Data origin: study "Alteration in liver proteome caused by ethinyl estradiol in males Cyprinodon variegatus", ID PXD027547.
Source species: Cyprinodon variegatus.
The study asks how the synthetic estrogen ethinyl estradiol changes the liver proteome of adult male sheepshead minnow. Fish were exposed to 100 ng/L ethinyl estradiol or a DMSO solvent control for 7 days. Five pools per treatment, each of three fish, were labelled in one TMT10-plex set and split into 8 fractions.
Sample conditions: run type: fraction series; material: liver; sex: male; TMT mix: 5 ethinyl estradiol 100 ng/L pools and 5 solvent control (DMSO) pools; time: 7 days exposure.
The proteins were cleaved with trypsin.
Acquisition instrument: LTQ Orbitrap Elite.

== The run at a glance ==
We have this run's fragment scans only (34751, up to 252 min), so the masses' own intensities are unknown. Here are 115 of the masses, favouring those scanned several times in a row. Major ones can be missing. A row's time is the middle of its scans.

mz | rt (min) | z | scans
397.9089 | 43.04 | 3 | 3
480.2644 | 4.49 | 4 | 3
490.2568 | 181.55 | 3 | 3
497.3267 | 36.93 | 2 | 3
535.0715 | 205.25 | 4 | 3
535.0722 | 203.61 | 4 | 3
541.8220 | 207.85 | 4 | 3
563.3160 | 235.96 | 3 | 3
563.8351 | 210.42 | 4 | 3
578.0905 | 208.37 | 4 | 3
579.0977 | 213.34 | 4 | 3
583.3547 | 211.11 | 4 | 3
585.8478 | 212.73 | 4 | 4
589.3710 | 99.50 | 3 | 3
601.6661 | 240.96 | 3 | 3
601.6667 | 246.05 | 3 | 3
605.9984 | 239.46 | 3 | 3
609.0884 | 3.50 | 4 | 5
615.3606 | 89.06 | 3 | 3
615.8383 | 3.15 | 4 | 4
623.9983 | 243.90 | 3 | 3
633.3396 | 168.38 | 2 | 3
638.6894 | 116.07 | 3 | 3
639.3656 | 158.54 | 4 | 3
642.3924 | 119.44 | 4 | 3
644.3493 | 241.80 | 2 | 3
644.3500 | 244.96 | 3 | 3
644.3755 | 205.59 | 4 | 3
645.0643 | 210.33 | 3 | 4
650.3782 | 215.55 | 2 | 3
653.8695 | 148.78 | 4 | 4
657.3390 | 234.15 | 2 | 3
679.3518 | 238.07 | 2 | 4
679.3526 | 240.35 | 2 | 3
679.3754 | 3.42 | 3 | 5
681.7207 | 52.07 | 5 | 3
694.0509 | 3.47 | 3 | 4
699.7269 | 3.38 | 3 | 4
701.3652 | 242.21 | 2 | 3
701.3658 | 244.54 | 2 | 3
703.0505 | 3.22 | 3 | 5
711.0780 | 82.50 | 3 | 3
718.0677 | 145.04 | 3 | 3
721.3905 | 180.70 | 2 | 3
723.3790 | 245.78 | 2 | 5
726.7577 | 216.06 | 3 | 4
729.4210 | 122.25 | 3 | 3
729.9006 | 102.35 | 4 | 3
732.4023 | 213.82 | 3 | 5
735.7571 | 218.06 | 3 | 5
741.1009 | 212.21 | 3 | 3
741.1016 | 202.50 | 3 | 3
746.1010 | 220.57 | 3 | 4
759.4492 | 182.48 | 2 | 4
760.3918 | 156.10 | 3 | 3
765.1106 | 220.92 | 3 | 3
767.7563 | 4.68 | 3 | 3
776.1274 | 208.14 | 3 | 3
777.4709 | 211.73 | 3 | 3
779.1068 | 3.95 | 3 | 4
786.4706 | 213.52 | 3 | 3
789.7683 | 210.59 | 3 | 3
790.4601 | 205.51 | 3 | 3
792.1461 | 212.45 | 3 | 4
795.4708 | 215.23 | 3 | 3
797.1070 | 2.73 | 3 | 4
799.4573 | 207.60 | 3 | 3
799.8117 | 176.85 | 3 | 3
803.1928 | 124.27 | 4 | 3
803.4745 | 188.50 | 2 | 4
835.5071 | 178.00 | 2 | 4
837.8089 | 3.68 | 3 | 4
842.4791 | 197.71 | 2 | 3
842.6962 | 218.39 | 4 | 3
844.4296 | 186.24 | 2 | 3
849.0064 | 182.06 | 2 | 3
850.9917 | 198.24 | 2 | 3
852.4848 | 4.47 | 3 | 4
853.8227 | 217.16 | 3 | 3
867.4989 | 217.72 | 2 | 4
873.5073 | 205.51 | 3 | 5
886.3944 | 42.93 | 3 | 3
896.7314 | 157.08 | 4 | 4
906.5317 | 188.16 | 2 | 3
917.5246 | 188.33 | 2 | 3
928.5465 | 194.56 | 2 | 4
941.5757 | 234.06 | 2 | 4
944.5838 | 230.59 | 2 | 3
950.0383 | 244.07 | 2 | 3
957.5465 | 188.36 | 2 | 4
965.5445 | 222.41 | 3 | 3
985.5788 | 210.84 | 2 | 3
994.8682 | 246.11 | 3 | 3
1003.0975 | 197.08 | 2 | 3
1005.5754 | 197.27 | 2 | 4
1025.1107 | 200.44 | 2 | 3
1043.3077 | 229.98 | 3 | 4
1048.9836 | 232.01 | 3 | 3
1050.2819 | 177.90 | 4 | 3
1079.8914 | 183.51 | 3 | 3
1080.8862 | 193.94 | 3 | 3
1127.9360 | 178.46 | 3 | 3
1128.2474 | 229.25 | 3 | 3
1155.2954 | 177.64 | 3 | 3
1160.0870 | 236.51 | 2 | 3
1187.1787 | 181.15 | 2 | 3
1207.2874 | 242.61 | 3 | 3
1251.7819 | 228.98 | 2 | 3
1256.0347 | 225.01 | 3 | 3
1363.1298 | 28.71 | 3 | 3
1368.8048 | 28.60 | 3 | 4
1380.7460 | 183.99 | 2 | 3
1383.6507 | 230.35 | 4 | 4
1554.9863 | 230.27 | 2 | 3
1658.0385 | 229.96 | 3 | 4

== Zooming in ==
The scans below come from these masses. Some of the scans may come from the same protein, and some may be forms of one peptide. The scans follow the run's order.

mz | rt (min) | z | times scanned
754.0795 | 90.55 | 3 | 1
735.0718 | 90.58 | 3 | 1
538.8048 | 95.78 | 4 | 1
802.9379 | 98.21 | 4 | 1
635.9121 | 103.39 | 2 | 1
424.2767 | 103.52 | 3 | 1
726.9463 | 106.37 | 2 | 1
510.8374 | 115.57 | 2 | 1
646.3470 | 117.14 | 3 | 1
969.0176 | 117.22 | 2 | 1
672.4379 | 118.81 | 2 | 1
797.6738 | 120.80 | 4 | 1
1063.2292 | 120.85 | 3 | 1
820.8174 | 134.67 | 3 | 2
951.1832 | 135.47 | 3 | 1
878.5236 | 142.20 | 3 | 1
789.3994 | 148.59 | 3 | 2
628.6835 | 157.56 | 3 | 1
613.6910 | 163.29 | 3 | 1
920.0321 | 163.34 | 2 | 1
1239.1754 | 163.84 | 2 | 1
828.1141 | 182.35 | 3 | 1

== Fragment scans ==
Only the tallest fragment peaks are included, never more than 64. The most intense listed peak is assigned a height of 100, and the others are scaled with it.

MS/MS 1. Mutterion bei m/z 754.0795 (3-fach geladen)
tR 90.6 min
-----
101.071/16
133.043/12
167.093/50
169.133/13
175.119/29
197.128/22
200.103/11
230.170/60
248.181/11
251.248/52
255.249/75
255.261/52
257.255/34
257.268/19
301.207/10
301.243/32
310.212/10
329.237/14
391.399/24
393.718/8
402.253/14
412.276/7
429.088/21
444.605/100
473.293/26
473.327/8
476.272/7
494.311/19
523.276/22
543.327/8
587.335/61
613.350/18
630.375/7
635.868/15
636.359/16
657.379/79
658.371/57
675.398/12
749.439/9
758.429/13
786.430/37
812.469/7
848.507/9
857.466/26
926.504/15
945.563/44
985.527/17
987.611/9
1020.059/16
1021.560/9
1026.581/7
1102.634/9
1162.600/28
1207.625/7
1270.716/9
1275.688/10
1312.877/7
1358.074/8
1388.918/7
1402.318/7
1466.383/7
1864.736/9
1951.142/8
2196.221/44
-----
Annotated peaks:
mz,ion
175.119,y1
523.276,y4
636.359,y5
749.439,y6
848.507,y7
945.563,y8
1162.600,y10
1275.688,y11
301.207,b1
402.253,b2
473.293,b3
587.335,b4
658.371,b5
786.430,b6
857.466,b7
985.527,b8
630.375,a5
758.429,a6
310.212,int(PVI)
101.071,imm Q
133.043,imm C(cam)
230.170,intact tag
Leading candidate: (tmt)-ATANAQAQLGC(cam)PVIIH(cam)PGR
Confidence: 70%
Could also be: none of these (confidence 30%)

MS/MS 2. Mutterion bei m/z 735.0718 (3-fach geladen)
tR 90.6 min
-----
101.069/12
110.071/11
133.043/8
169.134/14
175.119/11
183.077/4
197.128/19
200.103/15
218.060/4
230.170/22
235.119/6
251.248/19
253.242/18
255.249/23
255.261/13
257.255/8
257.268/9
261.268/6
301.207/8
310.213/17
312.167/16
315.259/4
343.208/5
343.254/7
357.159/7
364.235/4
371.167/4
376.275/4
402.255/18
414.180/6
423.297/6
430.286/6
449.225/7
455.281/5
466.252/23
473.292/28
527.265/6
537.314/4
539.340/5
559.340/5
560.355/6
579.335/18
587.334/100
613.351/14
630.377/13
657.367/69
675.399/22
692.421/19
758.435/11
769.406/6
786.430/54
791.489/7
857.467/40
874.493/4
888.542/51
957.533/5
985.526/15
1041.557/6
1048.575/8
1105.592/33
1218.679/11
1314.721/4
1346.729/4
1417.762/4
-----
Annotated peaks:
mz,ion
175.119,y1
466.252,y4
579.335,y5
692.421,y6
791.489,y7
888.542,y8
1048.575,y9
1105.592,y10
1218.679,y11
1346.729,y12
1417.762,y13
301.207,b1
402.255,b2
473.292,b3
587.334,b4
786.430,b6
857.467,b7
985.526,b8
312.167,y3-NH3
449.225,y4-NH3
675.399,y6-NH3
455.281,b3-H2O
769.406,b6-NH3
559.340,a4
758.435,a6
957.533,a8
169.134,int(PV-CO)
197.128,int(PV)
200.103,int(AQ)
218.060,int(GC(cam))
235.119,int(HP)
310.213,int(PVI)
357.159,int(C(cam)PV)
364.235,int(IIH)
414.180,int(GC(cam)PV)
423.297,int(PVII)
560.355,int(PVIIH)
110.071,imm H
133.043,imm C(cam)
230.170,intact tag
Leading candidate: (tmt)-ATANAQAQLGC(cam)PVIIHPGR
Confidence: 99%
Could also be: nothing close

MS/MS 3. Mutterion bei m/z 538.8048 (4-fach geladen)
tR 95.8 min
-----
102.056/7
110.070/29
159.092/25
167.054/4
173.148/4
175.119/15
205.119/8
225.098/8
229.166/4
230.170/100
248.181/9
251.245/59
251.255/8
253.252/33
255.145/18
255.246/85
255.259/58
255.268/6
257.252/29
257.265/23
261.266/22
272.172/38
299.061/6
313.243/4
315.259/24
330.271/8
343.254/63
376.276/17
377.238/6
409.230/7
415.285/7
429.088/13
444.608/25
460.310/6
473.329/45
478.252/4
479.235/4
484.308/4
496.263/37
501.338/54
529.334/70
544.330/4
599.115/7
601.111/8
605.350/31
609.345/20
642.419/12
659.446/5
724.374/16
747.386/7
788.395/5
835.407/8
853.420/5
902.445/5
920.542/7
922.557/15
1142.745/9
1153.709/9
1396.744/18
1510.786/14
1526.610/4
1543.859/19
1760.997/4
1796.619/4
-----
Annotated peaks:
mz,ion
175.119,y1
272.172,y2
409.230,y3
205.119,y3++
496.263,y4
609.345,y5
724.374,y6
853.420,y7
1396.744,y10
1510.786,y11
343.254,b1
529.334,b2
642.419,b3
1543.859,b9
255.145,y2-NH3
478.252,y4-H2O
479.235,y4-NH3
835.407,y7-H2O
747.386,y11-NH3++
1153.709,b6-NH3
315.259,a1
501.338,a2
225.098,int(SH)
415.285,int(GK(tmt))
544.330,int(GK(tmt)E)
102.056,imm E
110.070,imm H
159.092,imm W
230.170,intact tag
Leading candidate: (tmt)-LWLNGK(tmt)EEDISHPR
Confidence: 99%
Could also be: nothing close

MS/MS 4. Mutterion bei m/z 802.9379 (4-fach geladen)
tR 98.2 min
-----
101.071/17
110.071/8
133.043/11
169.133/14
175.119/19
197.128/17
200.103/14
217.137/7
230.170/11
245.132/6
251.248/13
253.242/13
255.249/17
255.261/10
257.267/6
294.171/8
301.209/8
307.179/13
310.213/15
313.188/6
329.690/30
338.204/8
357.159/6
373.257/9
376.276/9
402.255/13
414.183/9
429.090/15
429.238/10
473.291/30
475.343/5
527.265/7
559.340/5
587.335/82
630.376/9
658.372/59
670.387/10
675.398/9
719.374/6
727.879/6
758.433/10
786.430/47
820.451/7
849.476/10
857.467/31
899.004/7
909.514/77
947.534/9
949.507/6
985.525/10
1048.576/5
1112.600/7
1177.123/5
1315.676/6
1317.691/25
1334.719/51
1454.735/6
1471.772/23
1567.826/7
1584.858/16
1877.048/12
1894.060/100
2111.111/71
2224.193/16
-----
Relative to scan 2, the neutral mass is about 1005.53 Da heavier. Recurring here: scan 2's b1, b2, b3, b4, b6, b7, b8 and y1. Shifted by that mass: that scan's y4 to 1471.772 (y14 here), y5 to 1584.858 (y15 here), y8 to 1894.060 (y18 here), y10 to 2111.111 (y20 here), y11 to 2224.193 (y21 here).
Annotated peaks:
mz,ion
175.119,y1
373.257,y3
670.387,y6
909.514,y9
1334.719,y13
1471.772,y14
1584.858,y15
849.476,y16++
899.004,y17++
1894.060,y18
947.534,y18++
2111.111,y20
2224.193,y21
1112.600,y21++
301.209,b1
402.255,b2
473.291,b3
587.335,b4
658.372,b5
786.430,b6
857.467,b7
985.525,b8
1317.691,y13-NH3
727.879,y14-NH3++
1567.826,y15-NH3
1877.048,y18-NH3
559.340,a4
630.376,a5
758.433,a6
169.133,int(PV-CO)
197.128,int(PV)
200.103,int(AQ)
310.213,int(PVI)
313.188,int(AQL)
357.159,int(C(cam)PV)
414.183,int(GC(cam)PV)
101.071,imm Q
110.071,imm H
133.043,imm C(cam)
230.170,intact tag
Leading candidate: (tmt)-ATANAQAQLGC(cam)PVIIHPGRDPAAPAEVVR
Confidence: 99%
Could also be: nothing close

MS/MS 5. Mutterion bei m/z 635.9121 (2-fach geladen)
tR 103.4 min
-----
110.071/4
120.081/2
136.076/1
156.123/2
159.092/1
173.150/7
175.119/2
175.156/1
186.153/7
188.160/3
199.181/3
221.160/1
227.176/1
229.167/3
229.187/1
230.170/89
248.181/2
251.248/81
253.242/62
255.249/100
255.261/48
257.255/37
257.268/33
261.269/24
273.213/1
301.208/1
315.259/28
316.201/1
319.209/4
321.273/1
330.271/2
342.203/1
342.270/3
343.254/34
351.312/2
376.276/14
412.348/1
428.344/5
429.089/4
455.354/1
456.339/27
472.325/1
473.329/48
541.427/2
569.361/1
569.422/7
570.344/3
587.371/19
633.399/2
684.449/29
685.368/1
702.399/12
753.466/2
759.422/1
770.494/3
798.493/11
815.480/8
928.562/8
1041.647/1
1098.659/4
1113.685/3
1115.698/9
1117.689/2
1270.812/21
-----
Annotated peaks:
mz,ion
376.276,y1
473.329,y2
587.371,y3
702.399,y4
815.480,y5
928.562,y6
343.254,b1
456.339,b2
569.422,b3
684.449,b4
798.493,b5
569.361,y3-H2O
570.344,y3-NH3
685.368,y4-NH3
315.259,a1
428.344,a2
541.427,a3
770.494,a5
1270.812,precursor
342.203,int(LID)
230.170,intact tag
Leading candidate: (tmt)-ILIDNPK(tmt)
Confidence: 99%
Could also be: nothing close

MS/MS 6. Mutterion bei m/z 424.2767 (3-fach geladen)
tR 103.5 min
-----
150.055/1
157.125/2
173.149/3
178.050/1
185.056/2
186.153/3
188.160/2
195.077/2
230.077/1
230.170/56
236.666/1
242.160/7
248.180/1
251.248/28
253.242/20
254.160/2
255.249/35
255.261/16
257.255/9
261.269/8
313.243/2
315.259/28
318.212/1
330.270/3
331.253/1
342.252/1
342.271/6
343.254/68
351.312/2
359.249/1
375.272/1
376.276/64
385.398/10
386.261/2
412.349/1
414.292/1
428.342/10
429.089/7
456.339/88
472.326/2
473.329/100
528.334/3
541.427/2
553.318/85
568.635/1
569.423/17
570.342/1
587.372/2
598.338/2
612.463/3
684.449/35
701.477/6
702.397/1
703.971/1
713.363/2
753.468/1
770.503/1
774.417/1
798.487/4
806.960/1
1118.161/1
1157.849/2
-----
The same neutral mass as scan 5, in a different charge state and at about the same time. Recurring here: scan 5's b2, b3, b4, b5, y1, y2, y3 and y4.
Annotated peaks:
mz,ion
376.276,y1
473.329,y2
587.372,y3
702.397,y4
343.254,b1
456.339,b2
569.423,b3
684.449,b4
798.487,b5
359.249,y1-NH3
570.342,y3-NH3
315.259,a1
428.342,a2
541.427,a3
230.077,int(DN)
230.170,intact tag
Leading candidate: (tmt)-ILIDNPK(tmt)
Confidence: 99%
Could also be: nothing close

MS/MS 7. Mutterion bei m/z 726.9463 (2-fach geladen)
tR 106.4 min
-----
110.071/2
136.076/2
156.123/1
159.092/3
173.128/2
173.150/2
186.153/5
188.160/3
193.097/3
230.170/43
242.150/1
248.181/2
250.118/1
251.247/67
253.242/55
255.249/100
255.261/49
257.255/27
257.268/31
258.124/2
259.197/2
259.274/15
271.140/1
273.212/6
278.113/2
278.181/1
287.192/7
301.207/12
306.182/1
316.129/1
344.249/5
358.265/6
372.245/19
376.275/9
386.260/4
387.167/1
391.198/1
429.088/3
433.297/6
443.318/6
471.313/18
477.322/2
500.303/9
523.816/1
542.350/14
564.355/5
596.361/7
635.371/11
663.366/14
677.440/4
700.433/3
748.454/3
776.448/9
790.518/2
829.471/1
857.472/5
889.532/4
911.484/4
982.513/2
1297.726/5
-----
Annotated peaks:
mz,ion
376.275,y1
477.322,y2
564.355,y3
677.440,y4
790.518,y5
287.192,b1
386.260,b2
500.303,b3
663.366,b4
776.448,b5
889.532,b6
259.197,a1
358.265,a2
635.371,a4
748.454,a5
136.076,imm Y
230.170,intact tag
Leading candidate: (tmt)-GVNYIISTK(tmt)
Confidence: 90%
Could also be: nothing close

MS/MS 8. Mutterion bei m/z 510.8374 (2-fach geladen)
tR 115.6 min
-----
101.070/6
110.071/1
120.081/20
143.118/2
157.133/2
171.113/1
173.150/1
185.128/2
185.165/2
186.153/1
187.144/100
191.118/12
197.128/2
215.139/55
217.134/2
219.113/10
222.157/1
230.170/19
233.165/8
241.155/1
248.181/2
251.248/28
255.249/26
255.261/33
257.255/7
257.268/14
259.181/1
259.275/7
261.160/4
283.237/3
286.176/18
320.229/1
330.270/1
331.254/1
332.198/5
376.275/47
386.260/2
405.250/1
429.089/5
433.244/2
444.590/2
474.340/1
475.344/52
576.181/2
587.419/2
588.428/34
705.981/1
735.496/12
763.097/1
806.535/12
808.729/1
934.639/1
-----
Annotated peaks:
mz,ion
376.275,y1
475.344,y2
588.428,y3
735.496,y4
806.535,y5
215.139,b2
286.176,b3
433.244,b4
197.128,b2-H2O
187.144,a2
405.250,a4
157.133,int(LA-CO)
185.128,int(LA)
191.118,int(AF-CO)
219.113,int(AF)
233.165,int(FL-CO)
261.160,int(FL)
332.198,int(LAF)
120.081,imm F
230.170,intact tag
Leading candidate: TLAFLVK(tmt)
Confidence: 98%
Could also be: nothing close

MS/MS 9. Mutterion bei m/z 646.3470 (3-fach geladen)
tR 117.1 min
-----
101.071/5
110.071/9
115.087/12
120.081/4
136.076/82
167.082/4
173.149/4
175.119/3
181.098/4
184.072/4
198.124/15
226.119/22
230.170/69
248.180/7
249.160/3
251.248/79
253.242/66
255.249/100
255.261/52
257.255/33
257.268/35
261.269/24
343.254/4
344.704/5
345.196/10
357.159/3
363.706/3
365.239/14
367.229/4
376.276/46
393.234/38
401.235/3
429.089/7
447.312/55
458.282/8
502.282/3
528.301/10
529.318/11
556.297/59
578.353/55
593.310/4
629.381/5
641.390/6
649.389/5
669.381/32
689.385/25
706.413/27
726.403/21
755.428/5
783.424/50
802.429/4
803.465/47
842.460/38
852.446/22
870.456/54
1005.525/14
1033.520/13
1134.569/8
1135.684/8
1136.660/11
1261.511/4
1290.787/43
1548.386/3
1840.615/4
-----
Annotated peaks:
mz,ion
376.276,y1
447.312,y2
578.353,y3
706.413,y4
803.465,y5
393.234,b1
556.297,b2
669.381,b3
726.403,b4
783.424,b5
870.456,b6
1033.520,b7
1134.569,b8
689.385,y4-NH3
345.196,y4-NH3++
852.446,b6-H2O
365.239,a1
528.301,a2
641.390,a3
755.428,a5
842.460,a6
1005.525,a7
198.124,int(PQ-CO)
226.119,int(PQ)
357.159,int(PQM)
101.071,imm Q
136.076,imm Y
230.170,intact tag
Leading candidate: (tmt)-YYIGGSYTPQMAK(tmt)
Confidence: 99%
Could also be: nothing close

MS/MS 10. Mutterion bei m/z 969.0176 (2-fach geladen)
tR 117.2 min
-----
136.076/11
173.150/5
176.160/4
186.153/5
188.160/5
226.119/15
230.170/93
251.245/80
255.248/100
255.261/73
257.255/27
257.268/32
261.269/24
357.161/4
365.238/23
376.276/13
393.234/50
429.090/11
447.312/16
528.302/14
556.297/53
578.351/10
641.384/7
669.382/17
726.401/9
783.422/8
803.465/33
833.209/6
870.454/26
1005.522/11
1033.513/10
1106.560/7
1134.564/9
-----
Same neutral mass as scan 9, at another charge and at about the same time. The peaks in common include scan 9's b5, b6, b7, b8, y1, y2, y3 and y5.
Annotated peaks:
mz,ion
376.276,y1
447.312,y2
578.351,y3
803.465,y5
393.234,b1
556.297,b2
669.382,b3
726.401,b4
783.422,b5
870.454,b6
1033.513,b7
1134.564,b8
365.238,a1
528.302,a2
641.384,a3
1005.522,a7
357.161,int(PQM)
136.076,imm Y
230.170,intact tag
Leading candidate: (tmt)-YYIGGSYTPQMAK(tmt)
Confidence: 99%
Could also be: nothing close

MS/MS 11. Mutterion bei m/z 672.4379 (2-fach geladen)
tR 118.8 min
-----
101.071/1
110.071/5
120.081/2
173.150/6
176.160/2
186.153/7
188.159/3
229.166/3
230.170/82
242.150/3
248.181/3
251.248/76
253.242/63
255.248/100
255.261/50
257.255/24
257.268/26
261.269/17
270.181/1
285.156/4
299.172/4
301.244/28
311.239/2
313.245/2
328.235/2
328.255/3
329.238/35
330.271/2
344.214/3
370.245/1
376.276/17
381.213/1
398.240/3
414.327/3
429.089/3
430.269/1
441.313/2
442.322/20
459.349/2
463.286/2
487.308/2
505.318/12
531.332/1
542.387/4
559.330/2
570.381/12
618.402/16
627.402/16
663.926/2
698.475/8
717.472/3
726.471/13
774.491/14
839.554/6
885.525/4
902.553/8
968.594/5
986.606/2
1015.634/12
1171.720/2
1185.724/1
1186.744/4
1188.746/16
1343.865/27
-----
Annotated peaks:
mz,ion
376.276,y1
505.318,y2
618.402,y3
717.472,y4
774.491,y5
902.553,y6
1015.634,y7
329.238,b1
442.322,b2
570.381,b3
627.402,b4
726.471,b5
839.554,b6
968.594,b7
487.308,y2-H2O
885.525,y6-NH3
301.244,a1
414.327,a2
542.387,a3
698.475,a5
663.926,precursor-NH3++
1343.865,precursor
270.181,int(GVL)
285.156,int(QGV)
299.172,int(LQG)
398.240,int(LQGV)
101.071,imm Q
230.170,intact tag
Leading candidate: (tmt)-VLQGVLEK(tmt)
Confidence: 99%
Could also be: nothing close

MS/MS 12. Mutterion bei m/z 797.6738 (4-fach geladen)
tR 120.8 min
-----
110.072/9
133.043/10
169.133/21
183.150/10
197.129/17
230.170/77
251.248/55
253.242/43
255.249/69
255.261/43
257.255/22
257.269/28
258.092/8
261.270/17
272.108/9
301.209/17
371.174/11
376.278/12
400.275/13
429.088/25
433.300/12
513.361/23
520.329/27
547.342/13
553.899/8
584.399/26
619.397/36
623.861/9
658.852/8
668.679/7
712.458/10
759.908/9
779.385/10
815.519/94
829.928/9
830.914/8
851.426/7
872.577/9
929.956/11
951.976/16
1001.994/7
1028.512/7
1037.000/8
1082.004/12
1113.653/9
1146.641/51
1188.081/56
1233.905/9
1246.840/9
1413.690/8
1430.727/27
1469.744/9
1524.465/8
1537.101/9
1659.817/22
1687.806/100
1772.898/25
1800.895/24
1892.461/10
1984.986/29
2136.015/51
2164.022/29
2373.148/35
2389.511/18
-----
Annotated peaks:
mz,ion
376.278,y1
433.300,y2
520.329,y3
619.397,y4
815.519,y6
1188.081,y19++
301.209,b1
400.275,b2
513.361,b3
584.399,b4
712.458,b5
1430.727,b11
1687.806,b13
1800.895,b14
1001.994,b16++
1082.004,b17++
2373.148,b19
1413.690,b11-NH3
1984.986,b16-H2O
1659.817,a13
1772.898,a14
371.174,int(PC(cam)I)
133.043,imm C(cam)
230.170,intact tag
Leading candidate: (tmt)-AVLAQTEGC(cam)RDPC(cam)ITTC(cam)PIPVVSGK(tmt)
Confidence: 99%
Could also be: nothing close

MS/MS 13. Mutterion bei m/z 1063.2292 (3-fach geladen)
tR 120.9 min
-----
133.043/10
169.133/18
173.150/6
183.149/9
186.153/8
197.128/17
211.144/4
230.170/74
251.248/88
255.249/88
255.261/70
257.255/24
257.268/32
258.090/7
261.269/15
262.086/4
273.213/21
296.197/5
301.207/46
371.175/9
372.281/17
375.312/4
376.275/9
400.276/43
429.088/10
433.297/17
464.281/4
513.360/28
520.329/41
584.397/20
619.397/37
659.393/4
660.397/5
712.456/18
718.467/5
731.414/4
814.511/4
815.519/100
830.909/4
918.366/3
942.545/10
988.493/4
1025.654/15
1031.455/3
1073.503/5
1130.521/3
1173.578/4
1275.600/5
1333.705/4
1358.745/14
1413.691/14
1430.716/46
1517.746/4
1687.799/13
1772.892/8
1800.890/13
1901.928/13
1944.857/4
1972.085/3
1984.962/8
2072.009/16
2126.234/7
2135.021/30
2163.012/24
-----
The same neutral mass as scan 12, in a different charge state and at about the same time. Shared peaks include that scan's b11, b13, b14, y1, y2, y3, y4 and y6.
Annotated peaks:
mz,ion
376.275,y1
433.297,y2
520.329,y3
619.397,y4
718.467,y5
815.519,y6
1025.654,y8
301.207,b1
400.276,b2
513.360,b3
584.397,b4
712.456,b5
942.545,b7
1430.716,b11
1687.799,b13
1800.890,b14
1901.928,b15
2163.012,b17
1413.691,b11-NH3
1984.962,b16-H2O
1073.503,b17-NH3++
273.213,a1
372.281,a2
1772.892,a14
2135.021,a17
169.133,int(PV-CO)
183.149,int(PI-CO)
197.128,int(PV)
211.144,int(PI)
258.090,int(PC(cam))
262.086,int(TC(cam))
296.197,int(PVV)
371.175,int(PC(cam)I)
133.043,imm C(cam)
230.170,intact tag
Leading candidate: (tmt)-AVLAQTEGC(cam)RDPC(cam)ITTC(cam)PIPVVSGK(tmt)
Confidence: 99%
Could also be: nothing close

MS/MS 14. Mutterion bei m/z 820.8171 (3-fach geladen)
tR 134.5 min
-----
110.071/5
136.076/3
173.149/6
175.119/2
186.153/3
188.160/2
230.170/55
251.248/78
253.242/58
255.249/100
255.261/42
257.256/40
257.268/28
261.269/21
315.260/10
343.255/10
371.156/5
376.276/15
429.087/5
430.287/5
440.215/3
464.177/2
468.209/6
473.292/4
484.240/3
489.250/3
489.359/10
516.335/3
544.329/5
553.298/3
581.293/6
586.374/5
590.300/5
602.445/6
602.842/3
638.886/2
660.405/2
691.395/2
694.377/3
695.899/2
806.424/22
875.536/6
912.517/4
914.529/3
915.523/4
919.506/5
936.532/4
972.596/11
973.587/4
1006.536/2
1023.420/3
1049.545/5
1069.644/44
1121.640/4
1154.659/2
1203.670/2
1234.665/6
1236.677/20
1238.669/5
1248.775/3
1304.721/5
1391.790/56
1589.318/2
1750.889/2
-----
Annotated peaks:
mz,ion
376.276,y1
489.359,y2
602.445,y3
875.536,y6
972.596,y7
1069.644,y8
343.255,b1
430.287,b2
544.329,b3
691.395,b4
806.424,b5
919.506,b6
638.886,b7++
1391.790,b8
315.260,a1
516.335,a3
371.156,int(PGSE)
464.177,int(SNFD)
468.209,int(PPGSE)
484.240,int(PGSEI)
581.293,int(PPGSEI)
586.374,int(DLK(tmt))
230.170,intact tag
Leading candidate: (tmt)-LSNFDLK(tmt)DPPGSEIIK(tmt)
Confidence: 99%
Could also be: nothing close

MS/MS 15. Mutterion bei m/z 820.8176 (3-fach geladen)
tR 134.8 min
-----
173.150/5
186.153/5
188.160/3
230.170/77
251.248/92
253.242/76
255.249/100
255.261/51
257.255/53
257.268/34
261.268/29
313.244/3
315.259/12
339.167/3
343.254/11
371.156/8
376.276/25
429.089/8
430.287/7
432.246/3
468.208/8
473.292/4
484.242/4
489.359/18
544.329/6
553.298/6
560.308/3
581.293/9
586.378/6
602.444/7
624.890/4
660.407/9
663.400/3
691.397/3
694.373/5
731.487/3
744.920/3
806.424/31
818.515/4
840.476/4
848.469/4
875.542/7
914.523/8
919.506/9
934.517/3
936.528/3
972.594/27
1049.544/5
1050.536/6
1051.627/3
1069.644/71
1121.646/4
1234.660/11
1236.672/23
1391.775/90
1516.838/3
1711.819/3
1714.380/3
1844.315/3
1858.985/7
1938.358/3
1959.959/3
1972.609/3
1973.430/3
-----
The same precursor as scan 14 and at about the same time. The peaks in common include that scan's b5, b6, y1, y2, y3, y6, y7 and y8.
Annotated peaks:
mz,ion
376.276,y1
489.359,y2
602.444,y3
731.487,y4
818.515,y5
875.542,y6
972.594,y7
1069.644,y8
343.254,b1
430.287,b2
544.329,b3
691.397,b4
806.424,b5
919.506,b6
744.920,b9++
1858.985,b13
1051.627,y8-H2O
315.259,a1
663.400,a4
339.167,int(PPGS)
371.156,int(PGSE)
468.208,int(PPGSE)
484.242,int(PGSEI)
581.293,int(PPGSEI)
586.378,int(DLK(tmt))
230.170,intact tag
Leading candidate: (tmt)-LSNFDLK(tmt)DPPGSEIIK(tmt)
Confidence: 99%
Could also be: nothing close

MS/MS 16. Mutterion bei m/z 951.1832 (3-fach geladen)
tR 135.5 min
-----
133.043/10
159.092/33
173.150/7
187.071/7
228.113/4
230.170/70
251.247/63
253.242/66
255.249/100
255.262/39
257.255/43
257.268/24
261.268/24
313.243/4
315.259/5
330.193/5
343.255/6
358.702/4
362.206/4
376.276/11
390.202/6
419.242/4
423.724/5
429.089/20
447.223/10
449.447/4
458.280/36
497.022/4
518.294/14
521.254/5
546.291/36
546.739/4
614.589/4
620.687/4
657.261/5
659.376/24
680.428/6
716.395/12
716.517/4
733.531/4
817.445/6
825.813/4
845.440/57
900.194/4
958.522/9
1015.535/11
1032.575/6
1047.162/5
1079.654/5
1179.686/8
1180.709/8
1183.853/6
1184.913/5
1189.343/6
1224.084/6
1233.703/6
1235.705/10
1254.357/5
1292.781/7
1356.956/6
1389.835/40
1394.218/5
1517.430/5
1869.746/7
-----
Annotated peaks:
mz,ion
376.276,y1
733.531,y2
1292.781,y7
1389.835,y8
390.202,b1
447.223,b2
546.291,b3
659.376,b4
716.395,b5
845.440,b6
958.522,b7
1015.535,b8
362.206,a1
518.294,a3
817.445,a6
133.043,imm C(cam)
159.092,imm W
230.170,intact tag
Leading candidate: (tmt)-C(cam)GVIGEIGTC(cam)WPITESEK(tmt)K(tmt)
Confidence: 99%
Could also be: nothing close

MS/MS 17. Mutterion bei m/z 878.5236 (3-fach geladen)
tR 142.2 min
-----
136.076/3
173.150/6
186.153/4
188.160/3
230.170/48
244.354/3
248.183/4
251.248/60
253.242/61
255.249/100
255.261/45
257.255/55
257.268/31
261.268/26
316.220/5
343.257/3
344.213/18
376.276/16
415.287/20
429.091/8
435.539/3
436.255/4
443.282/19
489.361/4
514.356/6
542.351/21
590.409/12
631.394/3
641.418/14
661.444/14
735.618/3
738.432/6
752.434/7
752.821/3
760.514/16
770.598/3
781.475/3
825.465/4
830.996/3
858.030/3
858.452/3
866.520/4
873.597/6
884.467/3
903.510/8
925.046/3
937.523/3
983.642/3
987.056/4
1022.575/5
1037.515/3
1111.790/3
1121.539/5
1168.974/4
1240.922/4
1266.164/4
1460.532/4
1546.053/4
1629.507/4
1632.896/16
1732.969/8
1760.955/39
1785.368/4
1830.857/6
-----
Annotated peaks:
mz,ion
376.276,y1
489.361,y2
590.409,y3
661.444,y4
760.514,y5
873.597,y6
344.213,b1
443.282,b2
542.351,b3
641.418,b4
903.510,b6
752.434,b9++
1632.896,b10
1760.955,b11
937.523,b12++
987.056,b13++
1022.575,b14++
983.642,y7-H2O
316.220,a1
415.287,a2
514.356,a3
1732.969,a11
230.170,intact tag
Leading candidate: (tmt)-NVVVFDK(tmt)NEEQIVATLK(tmt)
Confidence: 99%
Could also be: nothing close

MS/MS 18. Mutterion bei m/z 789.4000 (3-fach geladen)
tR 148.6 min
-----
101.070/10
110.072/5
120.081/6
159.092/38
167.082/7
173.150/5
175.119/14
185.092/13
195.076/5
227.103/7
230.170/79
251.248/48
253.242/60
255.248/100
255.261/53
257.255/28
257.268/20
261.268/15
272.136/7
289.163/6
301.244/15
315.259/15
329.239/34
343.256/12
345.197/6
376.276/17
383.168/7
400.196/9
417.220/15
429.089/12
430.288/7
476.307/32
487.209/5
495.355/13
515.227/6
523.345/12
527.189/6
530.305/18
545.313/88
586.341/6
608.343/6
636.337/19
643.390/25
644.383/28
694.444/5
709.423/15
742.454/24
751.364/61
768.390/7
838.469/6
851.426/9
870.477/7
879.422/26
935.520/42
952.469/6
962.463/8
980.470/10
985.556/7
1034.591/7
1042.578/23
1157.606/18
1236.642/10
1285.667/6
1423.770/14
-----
Annotated peaks:
mz,ion
175.119,y1
289.163,y2
417.220,y3
530.305,y4
643.390,y5
742.454,y6
985.556,y8
1042.578,y9
1157.606,y10
1285.667,y11
329.239,b1
476.307,b2
636.337,b3
751.364,b4
879.422,b5
980.470,b6
272.136,y2-NH3
400.196,y3-NH3
962.463,b6-H2O
301.244,a1
608.343,a3
851.426,a5
952.469,a6
101.070,imm Q
120.081,imm F
159.092,imm W
230.170,intact tag
Leading candidate: (tmt)-VFC(cam)DQTTQN(deam)GGWVLIQNR
Confidence: 99%
Could also be: nothing close

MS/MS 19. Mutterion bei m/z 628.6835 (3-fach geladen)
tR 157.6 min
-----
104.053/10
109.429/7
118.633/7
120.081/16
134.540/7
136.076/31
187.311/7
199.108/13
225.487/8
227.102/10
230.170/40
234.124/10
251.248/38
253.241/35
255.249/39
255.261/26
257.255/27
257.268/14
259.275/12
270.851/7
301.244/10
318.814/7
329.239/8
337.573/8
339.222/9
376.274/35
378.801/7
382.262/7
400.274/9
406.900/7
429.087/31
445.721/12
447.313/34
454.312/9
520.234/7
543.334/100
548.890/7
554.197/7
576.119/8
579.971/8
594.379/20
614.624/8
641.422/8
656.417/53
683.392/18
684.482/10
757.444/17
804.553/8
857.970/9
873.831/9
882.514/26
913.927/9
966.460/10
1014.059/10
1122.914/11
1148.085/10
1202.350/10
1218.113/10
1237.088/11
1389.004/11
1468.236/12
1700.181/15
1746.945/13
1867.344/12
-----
Annotated peaks:
mz,ion
376.274,y1
447.313,y2
594.379,y3
757.444,y4
329.239,b1
543.334,b3
656.417,b4
882.514,b6
301.244,a1
104.053,imm M
120.081,imm F
136.076,imm Y
230.170,intact tag
Leading candidate: (tmt)-VVDIPEMNYFAK(tmt)
Confidence: 99%
Could also be: nothing close

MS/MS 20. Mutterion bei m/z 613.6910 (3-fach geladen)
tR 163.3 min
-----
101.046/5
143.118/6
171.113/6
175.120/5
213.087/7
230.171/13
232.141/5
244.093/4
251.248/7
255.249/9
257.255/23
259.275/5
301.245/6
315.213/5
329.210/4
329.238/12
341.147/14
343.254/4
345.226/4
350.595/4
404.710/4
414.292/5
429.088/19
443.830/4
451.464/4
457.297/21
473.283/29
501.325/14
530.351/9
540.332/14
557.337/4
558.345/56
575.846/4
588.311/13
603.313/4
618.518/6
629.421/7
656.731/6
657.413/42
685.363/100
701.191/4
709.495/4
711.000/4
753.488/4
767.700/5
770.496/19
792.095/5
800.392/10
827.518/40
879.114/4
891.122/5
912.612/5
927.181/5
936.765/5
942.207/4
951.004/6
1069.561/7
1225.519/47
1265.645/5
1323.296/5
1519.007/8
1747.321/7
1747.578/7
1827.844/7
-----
Annotated peaks:
mz,ion
175.120,y1
232.141,y2
345.226,y3
473.283,y4
588.311,y5
685.363,y6
800.392,y7
1069.561,y10
329.238,b1
457.297,b2
558.345,b3
657.413,b4
770.496,b5
827.518,b6
540.332,b3-H2O
301.245,a1
530.351,a3
629.421,a4
143.118,int(LG-CO)
171.113,int(LG)
213.087,int(DP)
244.093,int(DQ)
341.147,int(PDQ)
230.171,intact tag
Leading candidate: (tmt)-VQTVLGLVDPDQLGR
Confidence: 99%
Could also be: nothing close

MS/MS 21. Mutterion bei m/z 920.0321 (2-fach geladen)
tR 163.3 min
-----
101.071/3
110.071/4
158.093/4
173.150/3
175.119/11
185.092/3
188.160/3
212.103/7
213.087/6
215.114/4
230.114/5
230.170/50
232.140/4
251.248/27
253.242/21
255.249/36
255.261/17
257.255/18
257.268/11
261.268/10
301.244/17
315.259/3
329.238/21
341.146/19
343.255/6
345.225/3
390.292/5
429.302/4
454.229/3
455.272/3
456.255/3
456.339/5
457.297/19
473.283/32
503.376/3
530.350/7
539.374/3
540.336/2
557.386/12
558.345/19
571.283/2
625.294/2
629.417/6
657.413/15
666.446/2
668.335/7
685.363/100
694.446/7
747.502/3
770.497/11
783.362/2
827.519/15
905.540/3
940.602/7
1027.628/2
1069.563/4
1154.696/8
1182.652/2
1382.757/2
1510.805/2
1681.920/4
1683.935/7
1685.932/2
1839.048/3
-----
Same neutral mass as scan 20, at another charge and at about the same time. Shared peaks include scan 20's b5, b6, y1, y2, y3, y4, y6 and y10.
Annotated peaks:
mz,ion
175.119,y1
232.140,y2
345.225,y3
473.283,y4
685.363,y6
1069.563,y10
1182.652,y11
1382.757,y13
329.238,b1
457.297,b2
558.345,b3
657.413,b4
770.497,b5
827.519,b6
940.602,b7
1154.696,b9
158.093,y1-NH3
215.114,y2-NH3
455.272,y4-H2O
456.255,y4-NH3
571.283,y5-NH3
668.335,y6-NH3
783.362,y7-NH3
540.336,b3-H2O
301.244,a1
429.302,a2
530.350,a3
629.417,a4
1839.048,precursor
185.092,int(DP-CO)
212.103,int(QT-H2O)
213.087,int(DP)
230.114,int(QT)
341.146,int(PDQ)
454.229,int(PDQL)
101.071,imm Q
230.170,intact tag
Leading candidate: (tmt)-VQTVLGLVDPDQLGR
Confidence: 99%
Could also be: nothing close

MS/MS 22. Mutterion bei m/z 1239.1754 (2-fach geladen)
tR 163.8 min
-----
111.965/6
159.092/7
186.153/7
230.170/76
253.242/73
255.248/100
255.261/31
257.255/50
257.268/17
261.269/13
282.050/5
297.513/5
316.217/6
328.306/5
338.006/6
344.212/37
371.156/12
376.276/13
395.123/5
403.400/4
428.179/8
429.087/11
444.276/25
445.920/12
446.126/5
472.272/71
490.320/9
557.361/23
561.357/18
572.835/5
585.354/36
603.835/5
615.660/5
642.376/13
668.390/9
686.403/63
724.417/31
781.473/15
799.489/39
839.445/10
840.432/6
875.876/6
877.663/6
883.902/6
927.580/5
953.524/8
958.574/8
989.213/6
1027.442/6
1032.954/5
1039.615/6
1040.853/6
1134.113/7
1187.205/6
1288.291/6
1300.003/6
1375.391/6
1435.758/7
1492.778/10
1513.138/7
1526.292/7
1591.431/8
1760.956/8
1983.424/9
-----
Annotated peaks:
mz,ion
376.276,y1
490.320,y2
561.357,y3
724.417,y4
839.445,y5
1435.758,y11
1492.778,y12
344.212,b1
472.272,b2
585.354,b3
686.403,b4
799.489,b5
668.390,b4-H2O
781.473,b5-H2O
316.217,a1
444.276,a2
557.361,a3
371.156,int(PSGE)
159.092,imm W
230.170,intact tag
Leading candidate: (tmt)-NQITLWGPSGEILDYANK(tmt)
Confidence: 99%
Could also be: nothing close

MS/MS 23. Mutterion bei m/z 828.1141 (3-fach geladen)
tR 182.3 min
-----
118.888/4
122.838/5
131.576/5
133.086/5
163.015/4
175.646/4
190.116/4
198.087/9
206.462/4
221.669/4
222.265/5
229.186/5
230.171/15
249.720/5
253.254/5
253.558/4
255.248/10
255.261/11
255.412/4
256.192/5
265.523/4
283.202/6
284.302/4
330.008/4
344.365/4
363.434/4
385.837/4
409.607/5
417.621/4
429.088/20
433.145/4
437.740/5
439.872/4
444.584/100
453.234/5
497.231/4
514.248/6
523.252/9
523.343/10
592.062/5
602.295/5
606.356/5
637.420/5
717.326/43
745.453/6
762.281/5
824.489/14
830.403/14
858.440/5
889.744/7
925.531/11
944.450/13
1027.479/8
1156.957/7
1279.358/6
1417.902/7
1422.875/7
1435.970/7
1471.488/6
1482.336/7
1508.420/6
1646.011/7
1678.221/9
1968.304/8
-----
Annotated peaks:
mz,ion
523.343,y2
824.489,y5
925.531,y6
602.295,b4
717.326,b5
830.403,b6
944.450,b7
1027.479,b8-H2O
230.171,intact tag
Leading candidate: (tmt)-GAEDDINTVAAGTLTGMLFK(tmt)
Confidence: 90%
Could also be: nothing close

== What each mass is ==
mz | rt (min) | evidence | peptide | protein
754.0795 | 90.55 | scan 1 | (tmt)-ATANAQAQLGC(cam)PVIIH(cam)PGR (uncertain) | N-acetyltaurine hydrolase (A0A3Q2EGX4), if the peptide is right
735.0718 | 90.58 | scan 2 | (tmt)-ATANAQAQLGC(cam)PVIIHPGR | N-acetyltaurine hydrolase (A0A3Q2EGX4)
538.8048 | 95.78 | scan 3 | (tmt)-LWLNGK(tmt)EEDISHPR | Diphosphomevalonate decarboxylase (A0A3Q2DE61)
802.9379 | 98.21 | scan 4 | (tmt)-ATANAQAQLGC(cam)PVIIHPGRDPAAPAEVVR | N-acetyltaurine hydrolase (A0A3Q2EGX4)
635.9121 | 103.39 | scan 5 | (tmt)-ILIDNPK(tmt) | N-acetyltaurine hydrolase (A0A3Q2EGX4)
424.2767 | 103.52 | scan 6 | (tmt)-ILIDNPK(tmt) | N-acetyltaurine hydrolase (A0A3Q2EGX4)
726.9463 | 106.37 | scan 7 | (tmt)-GVNYIISTK(tmt) | Diphosphomevalonate decarboxylase (A0A3Q2DE61)
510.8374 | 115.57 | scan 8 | TLAFLVK(tmt) | N-acetyltaurine hydrolase (A0A3Q2EGX4)
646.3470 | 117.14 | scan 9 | (tmt)-YYIGGSYTPQMAK(tmt) | Fibrinogen beta chain (A0A3Q2G4W3)
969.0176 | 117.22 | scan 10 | (tmt)-YYIGGSYTPQMAK(tmt) | Fibrinogen beta chain (A0A3Q2G4W3)
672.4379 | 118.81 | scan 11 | (tmt)-VLQGVLEK(tmt) | Fibrinogen beta chain (A0A3Q2G4W3)
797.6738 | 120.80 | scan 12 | (tmt)-AVLAQTEGC(cam)RDPC(cam)ITTC(cam)PIPVVSGK(tmt) | Fibrinogen beta chain (A0A3Q2G4W3)
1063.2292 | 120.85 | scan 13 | (tmt)-AVLAQTEGC(cam)RDPC(cam)ITTC(cam)PIPVVSGK(tmt) | Fibrinogen beta chain (A0A3Q2G4W3)
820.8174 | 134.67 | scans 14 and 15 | (tmt)-LSNFDLK(tmt)DPPGSEIIK(tmt) | Paraoxonase (A0A3Q2CMT1)
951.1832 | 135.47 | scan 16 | (tmt)-C(cam)GVIGEIGTC(cam)WPITESEK(tmt)K(tmt) | N-acetyltaurine hydrolase (A0A3Q2EGX4)
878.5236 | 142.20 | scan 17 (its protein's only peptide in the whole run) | (tmt)-NVVVFDK(tmt)NEEQIVATLK(tmt) | Pre-mRNA-processing factor 19 (A0A3Q2CVW4) (rests on one peptide)
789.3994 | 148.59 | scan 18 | (tmt)-VFC(cam)DQTTQN(deam)GGWVLIQNR | Fibrinogen beta chain (A0A3Q2G4W3)
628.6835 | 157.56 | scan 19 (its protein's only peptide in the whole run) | (tmt)-VVDIPEMNYFAK(tmt) | Long-chain-fatty-acid--CoA ligase (A0A3Q2FQY4) (rests on one peptide)
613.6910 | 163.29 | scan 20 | (tmt)-VQTVLGLVDPDQLGR | N-acetyltaurine hydrolase (A0A3Q2EGX4)
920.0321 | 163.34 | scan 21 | (tmt)-VQTVLGLVDPDQLGR | N-acetyltaurine hydrolase (A0A3Q2EGX4)
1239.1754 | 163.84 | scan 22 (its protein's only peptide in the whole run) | (tmt)-NQITLWGPSGEILDYANK(tmt) | Alpha-N-acetylglucosaminidase (A0A3Q2FPF7) (rests on one peptide)
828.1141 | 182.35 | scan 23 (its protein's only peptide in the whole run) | (tmt)-GAEDDINTVAAGTLTGMLFK(tmt) | Mitochondrial import inner membrane translocase subunit TIM23 (A0A3Q2E7F0) (rests on one peptide)

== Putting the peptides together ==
- Scans 2, 4, 5, 6, 8, 16, 20 and 21: 6 peptides of N-acetyltaurine hydrolase (A0A3Q2EGX4). These scans cover residues 8-22, 164-182, 186-214, 280-286 and 337-343 of its 349 residues. Scan 1 may belong here too.
- Scans 3 and 7: 2 peptides of Diphosphomevalonate decarboxylase (A0A3Q2DE61). These scans cover residues 67-80 and 369-377 of its 403 residues.
- Scans 9, 10, 11, 12, 13 and 18: 4 peptides of Fibrinogen beta chain (A0A3Q2G4W3). These scans cover residues 202-209, 220-244, 273-290 and 450-462 of its 495 residues.